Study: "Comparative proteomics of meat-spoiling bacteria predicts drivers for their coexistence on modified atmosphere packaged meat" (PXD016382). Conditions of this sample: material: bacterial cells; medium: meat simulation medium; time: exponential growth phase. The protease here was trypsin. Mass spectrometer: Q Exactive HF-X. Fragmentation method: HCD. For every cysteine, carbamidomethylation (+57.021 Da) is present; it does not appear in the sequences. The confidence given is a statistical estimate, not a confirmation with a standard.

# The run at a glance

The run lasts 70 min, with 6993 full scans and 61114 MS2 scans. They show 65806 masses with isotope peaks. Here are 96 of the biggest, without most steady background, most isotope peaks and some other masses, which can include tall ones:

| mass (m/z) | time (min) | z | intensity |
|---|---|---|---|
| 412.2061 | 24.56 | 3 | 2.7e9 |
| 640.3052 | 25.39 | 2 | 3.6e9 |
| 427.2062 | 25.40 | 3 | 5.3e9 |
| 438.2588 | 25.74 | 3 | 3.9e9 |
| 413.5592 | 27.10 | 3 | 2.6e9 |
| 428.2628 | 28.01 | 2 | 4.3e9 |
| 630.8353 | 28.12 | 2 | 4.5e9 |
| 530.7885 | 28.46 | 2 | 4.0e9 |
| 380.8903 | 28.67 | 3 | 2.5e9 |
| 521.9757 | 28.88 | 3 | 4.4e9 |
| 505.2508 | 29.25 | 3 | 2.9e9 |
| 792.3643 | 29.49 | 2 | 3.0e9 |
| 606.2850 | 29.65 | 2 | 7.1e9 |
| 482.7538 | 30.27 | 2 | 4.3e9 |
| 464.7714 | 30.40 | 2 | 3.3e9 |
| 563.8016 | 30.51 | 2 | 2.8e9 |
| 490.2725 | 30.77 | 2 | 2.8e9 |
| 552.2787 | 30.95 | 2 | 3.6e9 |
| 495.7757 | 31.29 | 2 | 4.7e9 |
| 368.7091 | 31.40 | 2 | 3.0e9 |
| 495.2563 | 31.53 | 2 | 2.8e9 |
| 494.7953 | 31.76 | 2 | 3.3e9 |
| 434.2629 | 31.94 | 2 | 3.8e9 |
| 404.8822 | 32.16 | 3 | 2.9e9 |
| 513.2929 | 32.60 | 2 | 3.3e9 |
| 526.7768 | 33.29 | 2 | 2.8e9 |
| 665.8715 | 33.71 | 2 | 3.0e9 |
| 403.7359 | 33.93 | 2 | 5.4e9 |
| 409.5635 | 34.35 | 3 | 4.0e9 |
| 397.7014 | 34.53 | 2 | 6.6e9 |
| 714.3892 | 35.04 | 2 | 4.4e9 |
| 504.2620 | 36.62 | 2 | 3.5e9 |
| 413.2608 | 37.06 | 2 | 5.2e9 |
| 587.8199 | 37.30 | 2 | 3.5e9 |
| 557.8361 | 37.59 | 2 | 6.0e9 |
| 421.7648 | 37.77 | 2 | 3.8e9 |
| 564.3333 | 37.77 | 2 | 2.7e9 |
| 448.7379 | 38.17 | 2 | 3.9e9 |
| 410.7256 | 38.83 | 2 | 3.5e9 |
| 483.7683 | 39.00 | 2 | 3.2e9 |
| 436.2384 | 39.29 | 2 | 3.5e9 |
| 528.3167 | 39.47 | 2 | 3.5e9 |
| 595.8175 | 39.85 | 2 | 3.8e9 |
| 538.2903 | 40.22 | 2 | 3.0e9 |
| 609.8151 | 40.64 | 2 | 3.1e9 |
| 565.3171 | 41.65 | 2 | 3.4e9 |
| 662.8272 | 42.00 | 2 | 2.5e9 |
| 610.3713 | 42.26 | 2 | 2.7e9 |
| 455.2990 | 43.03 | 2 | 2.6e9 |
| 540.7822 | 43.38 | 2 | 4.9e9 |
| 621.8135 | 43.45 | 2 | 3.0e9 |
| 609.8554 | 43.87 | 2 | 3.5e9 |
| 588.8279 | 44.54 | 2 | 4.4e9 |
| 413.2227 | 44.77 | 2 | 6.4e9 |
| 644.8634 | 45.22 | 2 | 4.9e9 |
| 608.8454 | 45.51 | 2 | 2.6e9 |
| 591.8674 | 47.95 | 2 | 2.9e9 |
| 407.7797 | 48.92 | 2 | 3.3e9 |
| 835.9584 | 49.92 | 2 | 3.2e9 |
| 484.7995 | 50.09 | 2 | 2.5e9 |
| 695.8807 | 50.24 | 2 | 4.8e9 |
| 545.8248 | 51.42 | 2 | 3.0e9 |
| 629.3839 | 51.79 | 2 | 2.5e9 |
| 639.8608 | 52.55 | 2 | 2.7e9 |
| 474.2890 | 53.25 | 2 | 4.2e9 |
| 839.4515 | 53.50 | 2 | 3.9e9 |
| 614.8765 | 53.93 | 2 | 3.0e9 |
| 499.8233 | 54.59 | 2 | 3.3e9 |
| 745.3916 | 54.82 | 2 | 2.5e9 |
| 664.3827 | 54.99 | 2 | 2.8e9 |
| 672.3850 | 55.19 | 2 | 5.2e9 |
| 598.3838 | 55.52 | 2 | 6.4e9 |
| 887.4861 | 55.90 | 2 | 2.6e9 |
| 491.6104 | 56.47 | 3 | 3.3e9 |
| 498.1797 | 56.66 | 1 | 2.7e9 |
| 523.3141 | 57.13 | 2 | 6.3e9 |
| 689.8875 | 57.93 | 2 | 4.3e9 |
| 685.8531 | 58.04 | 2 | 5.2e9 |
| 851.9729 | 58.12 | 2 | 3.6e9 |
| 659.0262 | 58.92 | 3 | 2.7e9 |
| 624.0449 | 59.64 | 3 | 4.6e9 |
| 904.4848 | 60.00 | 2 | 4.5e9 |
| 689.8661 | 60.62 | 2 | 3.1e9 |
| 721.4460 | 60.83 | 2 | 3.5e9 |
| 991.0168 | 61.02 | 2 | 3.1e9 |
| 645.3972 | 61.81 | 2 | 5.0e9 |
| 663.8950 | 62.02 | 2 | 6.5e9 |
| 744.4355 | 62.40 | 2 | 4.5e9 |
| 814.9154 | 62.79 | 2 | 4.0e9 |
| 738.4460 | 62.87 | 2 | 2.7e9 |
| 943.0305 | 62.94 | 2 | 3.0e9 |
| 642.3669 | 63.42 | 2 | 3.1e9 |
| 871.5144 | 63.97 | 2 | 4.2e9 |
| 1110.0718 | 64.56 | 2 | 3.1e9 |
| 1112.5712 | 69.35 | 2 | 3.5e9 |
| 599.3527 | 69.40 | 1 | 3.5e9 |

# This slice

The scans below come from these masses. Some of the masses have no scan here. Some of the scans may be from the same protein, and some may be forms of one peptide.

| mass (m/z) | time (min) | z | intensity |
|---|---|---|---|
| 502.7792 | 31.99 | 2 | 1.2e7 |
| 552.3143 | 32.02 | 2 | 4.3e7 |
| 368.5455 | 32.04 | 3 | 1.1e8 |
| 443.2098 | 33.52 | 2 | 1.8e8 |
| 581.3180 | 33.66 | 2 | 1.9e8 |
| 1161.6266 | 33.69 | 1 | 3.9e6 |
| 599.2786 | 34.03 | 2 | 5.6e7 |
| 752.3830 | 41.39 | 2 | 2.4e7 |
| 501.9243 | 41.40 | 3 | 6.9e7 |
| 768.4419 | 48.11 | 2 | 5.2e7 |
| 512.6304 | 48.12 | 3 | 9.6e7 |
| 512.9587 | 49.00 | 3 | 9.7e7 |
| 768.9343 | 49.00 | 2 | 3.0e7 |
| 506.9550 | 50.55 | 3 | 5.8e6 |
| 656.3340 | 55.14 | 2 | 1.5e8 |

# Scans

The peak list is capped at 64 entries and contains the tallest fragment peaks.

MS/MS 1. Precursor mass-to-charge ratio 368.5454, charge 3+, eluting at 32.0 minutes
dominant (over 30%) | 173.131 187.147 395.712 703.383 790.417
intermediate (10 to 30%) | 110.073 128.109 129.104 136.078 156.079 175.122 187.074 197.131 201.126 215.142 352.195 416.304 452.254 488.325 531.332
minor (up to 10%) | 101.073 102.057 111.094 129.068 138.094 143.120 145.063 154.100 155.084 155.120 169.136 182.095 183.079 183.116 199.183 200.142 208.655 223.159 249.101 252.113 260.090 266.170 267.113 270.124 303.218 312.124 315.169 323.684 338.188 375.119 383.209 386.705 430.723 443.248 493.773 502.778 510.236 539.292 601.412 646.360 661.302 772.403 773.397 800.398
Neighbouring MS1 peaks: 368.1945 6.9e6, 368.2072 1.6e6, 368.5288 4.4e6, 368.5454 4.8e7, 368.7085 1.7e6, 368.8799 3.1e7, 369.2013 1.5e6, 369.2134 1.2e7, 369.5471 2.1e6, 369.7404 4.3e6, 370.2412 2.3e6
Ions assigned: 175.122 y(1) +R, 303.218 y(2) +K, 416.304 y(3) +L, 208.655 y(3)²⁺, 531.332 y(4) +D, 266.170 y(4)²⁺, 646.360 y(5) +D, 323.684 y(5)²⁺, 703.383 y(6) +G, 352.195 y(6)²⁺, 790.417 y(7) +S, 395.712 y(7)²⁺, 452.254 y(8)²⁺ +L, 502.778 y(9)²⁺ +T, 201.126 b(2) +VT, 200.142 y(3)-NH3²⁺, 315.169 y(5)-NH3²⁺, 772.403 y(7)-H2O, 773.397 y(7)-NH3, 386.705 y(7)-H2O²⁺, 443.248 y(8)-H2O²⁺, 493.773 y(9)-H2O²⁺, 183.116 b(2)-H2O, 173.131 a(2), 145.063 SG internal, 187.147 TL-CO internal, 197.131 TL-H2O internal, 215.142 TL internal, 260.090 SGD internal, 375.119 SGDD internal
Sequence: VTLSGDDLKR (firm)
From: Adhesin domain-containing protein (CKN69_00425, A0A7Z8G5Q1)

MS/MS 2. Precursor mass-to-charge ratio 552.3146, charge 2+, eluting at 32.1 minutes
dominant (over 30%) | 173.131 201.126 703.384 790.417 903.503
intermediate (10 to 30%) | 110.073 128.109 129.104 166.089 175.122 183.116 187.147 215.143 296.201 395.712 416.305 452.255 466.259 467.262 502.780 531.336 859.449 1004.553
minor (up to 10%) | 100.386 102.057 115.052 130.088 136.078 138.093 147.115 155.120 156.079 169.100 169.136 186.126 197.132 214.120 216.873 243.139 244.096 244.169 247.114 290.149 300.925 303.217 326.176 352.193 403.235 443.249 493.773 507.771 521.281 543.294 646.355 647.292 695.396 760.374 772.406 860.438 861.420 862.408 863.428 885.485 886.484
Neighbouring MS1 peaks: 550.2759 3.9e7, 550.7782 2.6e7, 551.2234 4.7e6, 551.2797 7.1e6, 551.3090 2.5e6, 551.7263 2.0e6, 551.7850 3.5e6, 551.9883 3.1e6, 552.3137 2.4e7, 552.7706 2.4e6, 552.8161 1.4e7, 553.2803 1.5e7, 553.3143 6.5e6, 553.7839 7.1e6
Same neutral mass as scan 1, at another charge and at about the same time. Shared peaks include that scan's y(4), y(5), y(6), y(6)²⁺, y(7), y(7)²⁺, y(8)²⁺ and y(9)²⁺.
Ions assigned: 175.122 y(1) +R, 303.217 y(2) +K, 416.305 y(3) +L, 531.336 y(4) +D, 646.355 y(5) +D, 703.384 y(6) +G, 352.193 y(6)²⁺, 790.417 y(7) +S, 395.712 y(7)²⁺, 903.503 y(8) +L, 452.255 y(8)²⁺, 1004.553 y(9) +T, 502.780 y(9)²⁺, 201.126 b(2) +VT, 772.406 y(7)-H2O, 885.485 y(8)-H2O, 886.484 y(8)-NH3, 443.249 y(8)-H2O²⁺, 493.773 y(9)-H2O²⁺, 183.116 b(2)-H2O, 296.201 b(3)-H2O, 173.131 a(2), 187.147 TL-CO internal, 197.132 TL-H2O internal, 215.143 TL internal
Sequence: VTLSGDDLKR (firm)
From: Adhesin domain-containing protein (CKN69_00425, A0A7Z8G5Q1)

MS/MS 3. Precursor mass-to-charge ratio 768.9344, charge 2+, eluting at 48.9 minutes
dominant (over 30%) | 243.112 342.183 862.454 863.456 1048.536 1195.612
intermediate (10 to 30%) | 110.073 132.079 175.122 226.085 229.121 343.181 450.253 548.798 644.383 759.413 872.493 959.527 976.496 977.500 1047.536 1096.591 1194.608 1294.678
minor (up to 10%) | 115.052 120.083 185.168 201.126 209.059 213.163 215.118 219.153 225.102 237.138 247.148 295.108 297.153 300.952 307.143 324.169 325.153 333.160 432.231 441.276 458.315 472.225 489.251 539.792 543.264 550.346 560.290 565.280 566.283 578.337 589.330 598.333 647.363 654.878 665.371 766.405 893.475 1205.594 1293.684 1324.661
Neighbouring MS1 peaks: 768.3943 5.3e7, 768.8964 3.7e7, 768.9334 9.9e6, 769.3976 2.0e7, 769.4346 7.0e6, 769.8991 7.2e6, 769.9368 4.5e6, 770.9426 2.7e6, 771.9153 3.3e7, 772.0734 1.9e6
Ions assigned: 175.122 y(1) +R, 458.315 y(4) +IVA, 644.383 y(6) +GE, 759.413 y(7) +N(deam), 872.493 y(8) +I, 959.527 y(9) +S, 1096.591 y(10) +H, 548.798 y(10)²⁺, 598.333 y(11)²⁺ +V, 654.878 y(12)²⁺ +L, 229.121 b(2) +DL, 441.276 b(4) +LV, 578.337 b(5) +H, 665.371 b(6) +S, 539.792 y(10)-H2O²⁺, 589.330 y(11)-H2O²⁺, 647.363 b(6)-H2O, 201.126 a(2), 550.346 a(5), 324.169 VHS internal, 110.073 immonium H
Sequence: DLLVHSIN(deam)GEIVAR (firm)
From: Adhesin domain-containing protein (CKN69_00425, A0A7Z8G5Q1)

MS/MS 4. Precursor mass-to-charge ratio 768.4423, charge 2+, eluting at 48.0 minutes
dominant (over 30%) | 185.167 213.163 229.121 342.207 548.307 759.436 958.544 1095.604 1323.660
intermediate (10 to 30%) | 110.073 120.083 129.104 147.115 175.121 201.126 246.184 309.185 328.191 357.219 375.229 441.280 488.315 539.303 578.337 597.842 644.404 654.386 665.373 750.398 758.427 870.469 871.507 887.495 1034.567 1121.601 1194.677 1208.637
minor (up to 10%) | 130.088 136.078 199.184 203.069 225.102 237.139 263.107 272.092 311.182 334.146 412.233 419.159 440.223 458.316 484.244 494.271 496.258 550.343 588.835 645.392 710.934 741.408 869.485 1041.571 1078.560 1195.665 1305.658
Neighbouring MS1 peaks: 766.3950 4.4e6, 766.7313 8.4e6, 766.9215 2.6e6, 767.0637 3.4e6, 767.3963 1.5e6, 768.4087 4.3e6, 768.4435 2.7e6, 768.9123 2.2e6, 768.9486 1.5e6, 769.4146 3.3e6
Relative to scan 3, the neutral mass is about 0.98 Da lighter. Recurring here: scan 3's b(2), b(4), b(5), b(6), y(1) and y(4). Moved by the same mass, divided by the ion's charge: that scan's y(7) to 758.427, y(8) to 871.507, y(9) to 958.544, y(10) to 1095.604, y(10)²⁺ to 548.307.
Ions assigned: 175.121 y(1) +R, 458.316 y(4) +IVA, 758.427 y(7) +NGE, 871.507 y(8) +I, 958.544 y(9) +S, 1095.604 y(10) +H, 548.307 y(10)²⁺, 1194.677 y(11) +V, 597.842 y(11)²⁺, 654.386 y(12)²⁺ +L, 710.934 y(13)²⁺ +L, 229.121 b(2) +DL, 342.207 b(3) +L, 441.280 b(4) +V, 578.337 b(5) +H, 665.373 b(6) +S, 1078.560 b(10), 539.303 y(10)-H2O²⁺, 588.835 y(11)-H2O²⁺, 201.126 a(2), 550.343 a(5), 759.436 precursor-H2O²⁺, 185.167 LV-CO internal, 213.163 LV internal, 225.102 HS internal, 237.139 VH internal, 110.073 immonium H
Sequence: DLLVHSINGEIVAR (firm)
From: Adhesin domain-containing protein (CKN69_00425, A0A7Z8G5Q1)

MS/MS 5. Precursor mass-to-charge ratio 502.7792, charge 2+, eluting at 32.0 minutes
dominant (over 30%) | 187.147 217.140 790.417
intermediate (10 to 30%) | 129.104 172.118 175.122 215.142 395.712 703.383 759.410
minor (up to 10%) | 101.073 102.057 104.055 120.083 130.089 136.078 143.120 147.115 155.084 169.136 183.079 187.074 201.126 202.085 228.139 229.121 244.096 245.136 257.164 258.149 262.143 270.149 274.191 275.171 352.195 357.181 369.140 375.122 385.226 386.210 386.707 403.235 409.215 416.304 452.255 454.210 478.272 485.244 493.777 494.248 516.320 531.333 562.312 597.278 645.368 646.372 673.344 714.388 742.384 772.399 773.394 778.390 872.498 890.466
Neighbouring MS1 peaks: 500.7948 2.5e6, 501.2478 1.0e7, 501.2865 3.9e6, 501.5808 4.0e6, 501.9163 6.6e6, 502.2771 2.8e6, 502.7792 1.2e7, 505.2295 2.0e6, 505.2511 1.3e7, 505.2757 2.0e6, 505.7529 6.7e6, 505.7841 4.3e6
Against scan 1, this peptide measures about 99.07 Da lighter. Recurring here: that scan's y(1), y(3), y(4), y(6), y(6)²⁺, y(7), y(7)²⁺ and y(8)²⁺.
Ions assigned: 175.122 y(1) +R, 416.304 y(3) +LK, 531.333 y(4) +D, 703.383 y(6) +GD, 352.195 y(6)²⁺, 790.417 y(7) +S, 395.712 y(7)²⁺, 452.255 y(8)²⁺ +L, 215.142 b(2) +TL, 257.164 y(4)-H2O²⁺, 772.399 y(7)-H2O, 773.394 y(7)-NH3, 386.707 y(7)-H2O²⁺, 187.147 a(2), 493.777 precursor-H2O²⁺, 201.126 LS internal, 229.121 DL internal, 258.149 LSG internal, 375.122 SGDD internal
Sequence: TLSGDDLKR (firm)
From: Adhesin domain-containing protein (CKN69_00425, A0A7Z8G5Q1)

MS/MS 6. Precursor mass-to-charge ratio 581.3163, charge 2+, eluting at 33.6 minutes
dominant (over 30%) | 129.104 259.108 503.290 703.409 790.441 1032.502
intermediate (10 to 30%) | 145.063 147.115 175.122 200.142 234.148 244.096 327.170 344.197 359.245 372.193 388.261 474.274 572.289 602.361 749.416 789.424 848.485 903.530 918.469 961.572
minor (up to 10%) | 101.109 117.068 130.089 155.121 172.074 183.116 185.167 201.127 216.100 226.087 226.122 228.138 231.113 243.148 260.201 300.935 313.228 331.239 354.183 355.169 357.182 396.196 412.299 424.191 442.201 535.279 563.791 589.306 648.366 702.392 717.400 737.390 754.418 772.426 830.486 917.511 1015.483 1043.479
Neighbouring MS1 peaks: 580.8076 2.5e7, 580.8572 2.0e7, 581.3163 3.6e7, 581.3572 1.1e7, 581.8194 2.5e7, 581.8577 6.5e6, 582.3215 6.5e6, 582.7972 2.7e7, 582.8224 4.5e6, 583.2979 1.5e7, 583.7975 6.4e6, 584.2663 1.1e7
Ions assigned: 147.115 y(1) +K, 260.201 y(2) +I, 331.239 y(3) +A, 388.261 y(4) +G, 503.290 y(5) +N(deam), 602.361 y(6) +V, 703.409 y(7) +T, 790.441 y(8) +S, 903.530 y(9) +L, 145.063 b(2) +SG, 259.108 b(3) +N, 372.193 b(4) +L, 129.104 y(1)-H2O, 130.089 y(1)-NH3, 313.228 y(3)-H2O, 772.426 y(8)-H2O, 354.183 b(4)-H2O, 355.169 b(4)-NH3, 442.201 b(5)-NH3, 117.068 a(2), 231.113 a(3), 344.197 a(4), 172.074 GN internal, 183.116 LS-H2O internal, 200.142 NL-CO internal, 201.127 LS internal, 228.138 NL internal, 244.096 N(deam)GA internal, 357.182 N(deam)GAI internal, 101.109 immonium K
Sequence: SGNLSTVN(deam)GAIK (firm)
From: Adhesin domain-containing protein (CKN69_00425, A0A7Z8G5Q1)

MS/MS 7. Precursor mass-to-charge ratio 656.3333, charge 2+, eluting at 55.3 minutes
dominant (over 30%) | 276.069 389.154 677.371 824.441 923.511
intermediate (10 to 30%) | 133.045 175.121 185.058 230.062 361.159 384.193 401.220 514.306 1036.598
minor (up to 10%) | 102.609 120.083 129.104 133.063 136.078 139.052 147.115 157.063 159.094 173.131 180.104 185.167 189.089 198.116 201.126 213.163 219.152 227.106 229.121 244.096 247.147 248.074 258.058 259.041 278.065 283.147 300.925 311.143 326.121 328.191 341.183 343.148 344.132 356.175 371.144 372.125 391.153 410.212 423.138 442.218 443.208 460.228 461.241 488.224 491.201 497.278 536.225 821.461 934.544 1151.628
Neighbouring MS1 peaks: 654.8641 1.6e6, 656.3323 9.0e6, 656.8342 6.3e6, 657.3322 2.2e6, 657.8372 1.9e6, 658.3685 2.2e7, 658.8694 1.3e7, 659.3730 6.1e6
Ions assigned: 175.121 y(1) +R, 401.220 y(3) +PE, 514.306 y(4) +L, 677.371 y(5) +Y, 824.441 y(6) +F, 923.511 y(7) +V, 1036.598 y(8) +L, 1151.628 y(9) +D, 276.069 b(2) +CD, 389.154 b(3) +L, 488.224 b(4) +V, 384.193 y(3)-NH3, 497.278 y(4)-NH3, 258.058 b(2)-H2O, 371.144 b(3)-H2O, 133.045 a(1), 248.074 a(2), 361.159 a(3), 460.228 a(4), 185.167 LV-CO internal, 201.126 DL-CO internal, 213.163 LV internal, 219.152 VF-CO internal, 227.106 PE internal, 229.121 DL internal, 247.147 VF internal, 283.147 FY-CO internal, 311.143 FY internal, 328.191 DLV internal, 410.212 VFY internal, 120.083 immonium F, 136.078 immonium Y
Sequence: CDLVFYLPER (firm)
From: Adhesin domain-containing protein (CKN69_00425, A0A7Z8G5Q1)

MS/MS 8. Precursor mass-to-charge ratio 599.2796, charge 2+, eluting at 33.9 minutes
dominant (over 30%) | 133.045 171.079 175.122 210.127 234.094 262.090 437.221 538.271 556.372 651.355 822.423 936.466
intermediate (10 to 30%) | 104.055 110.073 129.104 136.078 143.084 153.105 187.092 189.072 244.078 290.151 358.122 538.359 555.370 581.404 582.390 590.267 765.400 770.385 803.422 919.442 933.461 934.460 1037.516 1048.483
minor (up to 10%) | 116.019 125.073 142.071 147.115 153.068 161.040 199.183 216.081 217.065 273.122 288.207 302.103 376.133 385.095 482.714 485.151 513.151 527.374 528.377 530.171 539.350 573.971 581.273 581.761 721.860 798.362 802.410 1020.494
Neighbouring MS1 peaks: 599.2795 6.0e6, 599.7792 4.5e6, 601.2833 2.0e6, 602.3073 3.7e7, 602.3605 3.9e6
Ions assigned: 175.122 y(1) +R, 290.151 y(2) +D, 437.221 y(3) +F, 538.271 y(4) +T, 651.355 y(5) +I, 765.400 y(6) +N, 822.423 y(7) +G, 936.466 y(8) +N, 1037.516 y(9) +T, 262.090 b(2) +CT, 376.133 b(3) +N, 273.122 y(2)-NH3, 919.442 y(8)-NH3, 1020.494 y(9)-NH3, 244.078 b(2)-H2O, 358.122 b(3)-H2O, 530.171 b(5)-NH3, 133.045 a(1), 234.094 a(2)
Sequence: CTNGNITFDR (firm)
From: Adhesin domain-containing protein (CKN69_00425, A0A7Z8G5Q1)

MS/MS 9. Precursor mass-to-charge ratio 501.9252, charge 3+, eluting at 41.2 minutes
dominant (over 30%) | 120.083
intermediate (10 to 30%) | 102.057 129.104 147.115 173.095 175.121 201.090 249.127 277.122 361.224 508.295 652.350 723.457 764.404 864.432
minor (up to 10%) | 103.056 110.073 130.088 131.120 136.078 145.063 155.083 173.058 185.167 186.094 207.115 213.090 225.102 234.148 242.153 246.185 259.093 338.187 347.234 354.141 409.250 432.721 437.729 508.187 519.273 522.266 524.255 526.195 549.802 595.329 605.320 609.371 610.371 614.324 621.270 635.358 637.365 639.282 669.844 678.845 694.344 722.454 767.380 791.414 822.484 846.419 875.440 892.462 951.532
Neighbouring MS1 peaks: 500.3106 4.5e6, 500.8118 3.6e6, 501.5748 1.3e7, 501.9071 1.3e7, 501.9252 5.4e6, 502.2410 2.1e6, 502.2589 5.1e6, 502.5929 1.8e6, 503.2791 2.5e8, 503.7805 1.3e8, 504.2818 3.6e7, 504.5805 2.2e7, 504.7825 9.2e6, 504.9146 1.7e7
Ions assigned: 147.115 y(1) +K, 246.185 y(2) +V, 409.250 y(3) +Y, 637.365 y(5) +DI, 822.484 y(7) +GK, 951.532 y(8) +E, 549.802 y(9)²⁺ +F, 614.324 y(10)²⁺ +E, 678.845 y(11)²⁺ +E, 277.122 b(2) +FE, 129.104 y(1)-H2O, 130.088 y(1)-NH3, 605.320 y(10)-H2O²⁺, 669.844 y(11)-H2O²⁺, 249.127 a(2), 102.057 immonium E, 120.083 immonium F, 136.078 immonium Y
Sequence: FEEFEGKDIYVK (firm)
From: Adhesin domain-containing protein (CKN69_00425, A0A7Z8G5Q1)

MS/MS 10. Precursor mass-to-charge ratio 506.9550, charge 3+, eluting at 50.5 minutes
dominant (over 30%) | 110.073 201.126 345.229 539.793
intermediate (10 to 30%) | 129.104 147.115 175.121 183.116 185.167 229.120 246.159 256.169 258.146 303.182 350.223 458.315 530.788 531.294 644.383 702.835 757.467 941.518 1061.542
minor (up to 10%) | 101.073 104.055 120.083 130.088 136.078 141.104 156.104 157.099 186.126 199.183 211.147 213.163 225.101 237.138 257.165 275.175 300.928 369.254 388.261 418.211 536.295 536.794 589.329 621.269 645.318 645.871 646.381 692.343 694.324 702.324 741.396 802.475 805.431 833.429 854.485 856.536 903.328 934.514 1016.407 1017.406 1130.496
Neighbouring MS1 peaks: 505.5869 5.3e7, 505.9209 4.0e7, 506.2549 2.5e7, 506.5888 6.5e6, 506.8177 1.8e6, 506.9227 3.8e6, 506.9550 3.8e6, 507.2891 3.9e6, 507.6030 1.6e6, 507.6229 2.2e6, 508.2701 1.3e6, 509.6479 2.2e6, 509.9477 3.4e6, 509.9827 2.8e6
Compared with scan 4, this peptide measures about 17.03 Da lighter. Recurring here: that scan's b(2), y(1) and y(4). Moved by the same mass, divided by the ion's charge: that scan's b(10) to 1061.542, y(7) to 741.396, y(8) to 854.485, y(9) to 941.518, y(10)²⁺ to 539.793.
Ions assigned: 175.121 y(1) +R, 246.159 y(2) +A, 345.229 y(3) +V, 458.315 y(4) +I, 644.383 y(6) +GE, 741.396 y(7) +N(-nh3), 854.485 y(8) +I, 941.518 y(9) +S, 539.793 y(10)²⁺ +H, 589.329 y(11)²⁺ +V, 645.871 y(12)²⁺ +L, 229.120 b(2) +DL, 1061.542 b(10), 530.788 y(10)-H2O²⁺, 201.126 a(2), 185.167 LV-CO internal, 213.163 LV internal, 225.101 HS internal, 237.138 VH internal, 350.223 LVH internal, 110.073 immonium H, 531.294 y(10)-H2O²⁺ 13C
Sequence: DLLVHSIN(-nh3)GEIVAR (fair)
From: Adhesin domain-containing protein (CKN69_00425, A0A7Z8G5Q1), if the peptide is right

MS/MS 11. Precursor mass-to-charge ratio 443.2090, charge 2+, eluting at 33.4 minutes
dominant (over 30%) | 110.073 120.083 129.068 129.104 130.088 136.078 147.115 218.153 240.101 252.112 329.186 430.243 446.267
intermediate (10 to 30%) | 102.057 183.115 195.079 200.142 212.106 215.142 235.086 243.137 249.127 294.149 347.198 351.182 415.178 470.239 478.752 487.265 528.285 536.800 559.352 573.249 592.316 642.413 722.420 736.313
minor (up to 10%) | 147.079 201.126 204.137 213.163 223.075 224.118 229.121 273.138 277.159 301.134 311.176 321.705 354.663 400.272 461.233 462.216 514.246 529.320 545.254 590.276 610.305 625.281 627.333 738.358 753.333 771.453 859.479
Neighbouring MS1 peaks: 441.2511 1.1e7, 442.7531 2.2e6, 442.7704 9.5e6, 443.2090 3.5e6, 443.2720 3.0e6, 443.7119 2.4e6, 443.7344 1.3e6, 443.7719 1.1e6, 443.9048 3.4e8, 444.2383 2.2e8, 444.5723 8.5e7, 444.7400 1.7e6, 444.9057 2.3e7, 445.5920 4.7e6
Ions assigned: 147.115 y(1) +K, 204.137 y(2) +G, 130.088 y(1)-NH3, 249.127 a(2), 120.083 immonium F
Sequence: FEEFEGK (fair)
From: Adhesin domain-containing protein (CKN69_00425, A0A7Z8G5Q1), if the peptide is right

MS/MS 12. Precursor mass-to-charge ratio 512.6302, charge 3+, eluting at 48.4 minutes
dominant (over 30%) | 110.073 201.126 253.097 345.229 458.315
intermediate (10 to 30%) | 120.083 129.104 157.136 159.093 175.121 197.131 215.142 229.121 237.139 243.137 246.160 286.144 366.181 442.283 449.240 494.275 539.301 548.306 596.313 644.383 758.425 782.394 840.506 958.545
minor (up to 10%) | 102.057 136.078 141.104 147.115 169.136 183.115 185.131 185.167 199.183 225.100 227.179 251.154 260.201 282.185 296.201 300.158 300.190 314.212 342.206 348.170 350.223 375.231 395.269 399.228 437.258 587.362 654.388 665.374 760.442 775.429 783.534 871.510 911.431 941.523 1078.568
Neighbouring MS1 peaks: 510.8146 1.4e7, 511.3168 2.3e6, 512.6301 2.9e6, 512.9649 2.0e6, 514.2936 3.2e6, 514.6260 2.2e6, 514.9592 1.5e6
The same neutral mass as scan 4, at another charge and at about the same time. Shared peaks include scan 4's b(10), y(1), y(4), y(7), y(8), y(9), y(10)²⁺ and y(12)²⁺.
Ions assigned: 175.121 y(1) +R, 246.160 y(2) +A, 345.229 y(3) +V, 458.315 y(4) +I, 587.362 y(5) +E, 644.383 y(6) +G, 758.425 y(7) +N, 871.510 y(8) +I, 958.545 y(9) +S, 548.306 y(10)²⁺ +H, 654.388 y(12)²⁺ +LV, 229.121 b(2) +DL, 342.206 b(3) +L, 665.374 b(6) +VHS, 1078.568 b(10), 941.523 y(9)-NH3, 539.301 y(10)-H2O²⁺, 760.442 b(7)-H2O, 201.126 a(2), 314.212 a(3), 199.183 LL-CO internal, 215.142 EI-CO internal, 225.100 HS internal, 227.179 LL internal, 237.139 VH internal, 243.137 EI internal, 300.158 GEI internal, 350.223 LVH internal, 399.228 GEIV internal, 437.258 LVHS internal, 102.057 immonium E, 110.073 immonium H
Sequence: DLLVHSINGEIVAR (firm)
From: Adhesin domain-containing protein (CKN69_00425, A0A7Z8G5Q1)

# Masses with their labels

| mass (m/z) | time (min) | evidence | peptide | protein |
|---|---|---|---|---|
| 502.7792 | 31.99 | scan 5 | TLSGDDLKR | Adhesin domain-containing protein (A0A7Z8G5Q1) |
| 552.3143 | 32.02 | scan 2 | VTLSGDDLKR | Adhesin domain-containing protein (A0A7Z8G5Q1) |
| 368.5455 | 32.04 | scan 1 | VTLSGDDLKR | Adhesin domain-containing protein (A0A7Z8G5Q1) |
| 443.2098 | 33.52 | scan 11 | FEEFEGK (uncertain) | Adhesin domain-containing protein (A0A7Z8G5Q1), if the peptide is right |
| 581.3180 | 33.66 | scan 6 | SGNLSTVN(deam)GAIK | Adhesin domain-containing protein (A0A7Z8G5Q1) |
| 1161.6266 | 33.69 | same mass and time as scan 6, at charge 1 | SGNLSTVN(deam)GAIK | Adhesin domain-containing protein (A0A7Z8G5Q1) |
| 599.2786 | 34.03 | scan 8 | CTNGNITFDR | Adhesin domain-containing protein (A0A7Z8G5Q1) |
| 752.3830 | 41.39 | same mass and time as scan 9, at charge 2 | FEEFEGKDIYVK | Adhesin domain-containing protein (A0A7Z8G5Q1) |
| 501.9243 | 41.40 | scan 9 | FEEFEGKDIYVK | Adhesin domain-containing protein (A0A7Z8G5Q1) |
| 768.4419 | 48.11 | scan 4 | DLLVHSINGEIVAR | Adhesin domain-containing protein (A0A7Z8G5Q1) |
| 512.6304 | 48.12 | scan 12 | DLLVHSINGEIVAR | Adhesin domain-containing protein (A0A7Z8G5Q1) |
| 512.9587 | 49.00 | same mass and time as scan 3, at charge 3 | DLLVHSIN(deam)GEIVAR | Adhesin domain-containing protein (A0A7Z8G5Q1) |
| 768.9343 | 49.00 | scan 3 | DLLVHSIN(deam)GEIVAR | Adhesin domain-containing protein (A0A7Z8G5Q1) |
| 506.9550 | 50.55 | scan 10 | DLLVHSIN(-nh3)GEIVAR (uncertain) | Adhesin domain-containing protein (A0A7Z8G5Q1), if the peptide is right |
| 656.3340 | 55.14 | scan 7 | CDLVFYLPER | Adhesin domain-containing protein (A0A7Z8G5Q1) |

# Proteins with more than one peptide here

- Scans 1, 2, 3, 4, 5, 6, 7, 8, 9 and 12: 7 peptides of Adhesin domain-containing protein (CKN69_00425, A0A7Z8G5Q1). These scans cover residues 333-342, 358-379, 403-416 and 421-442 of its 523 residues. Scans 10 and 11 may belong here too.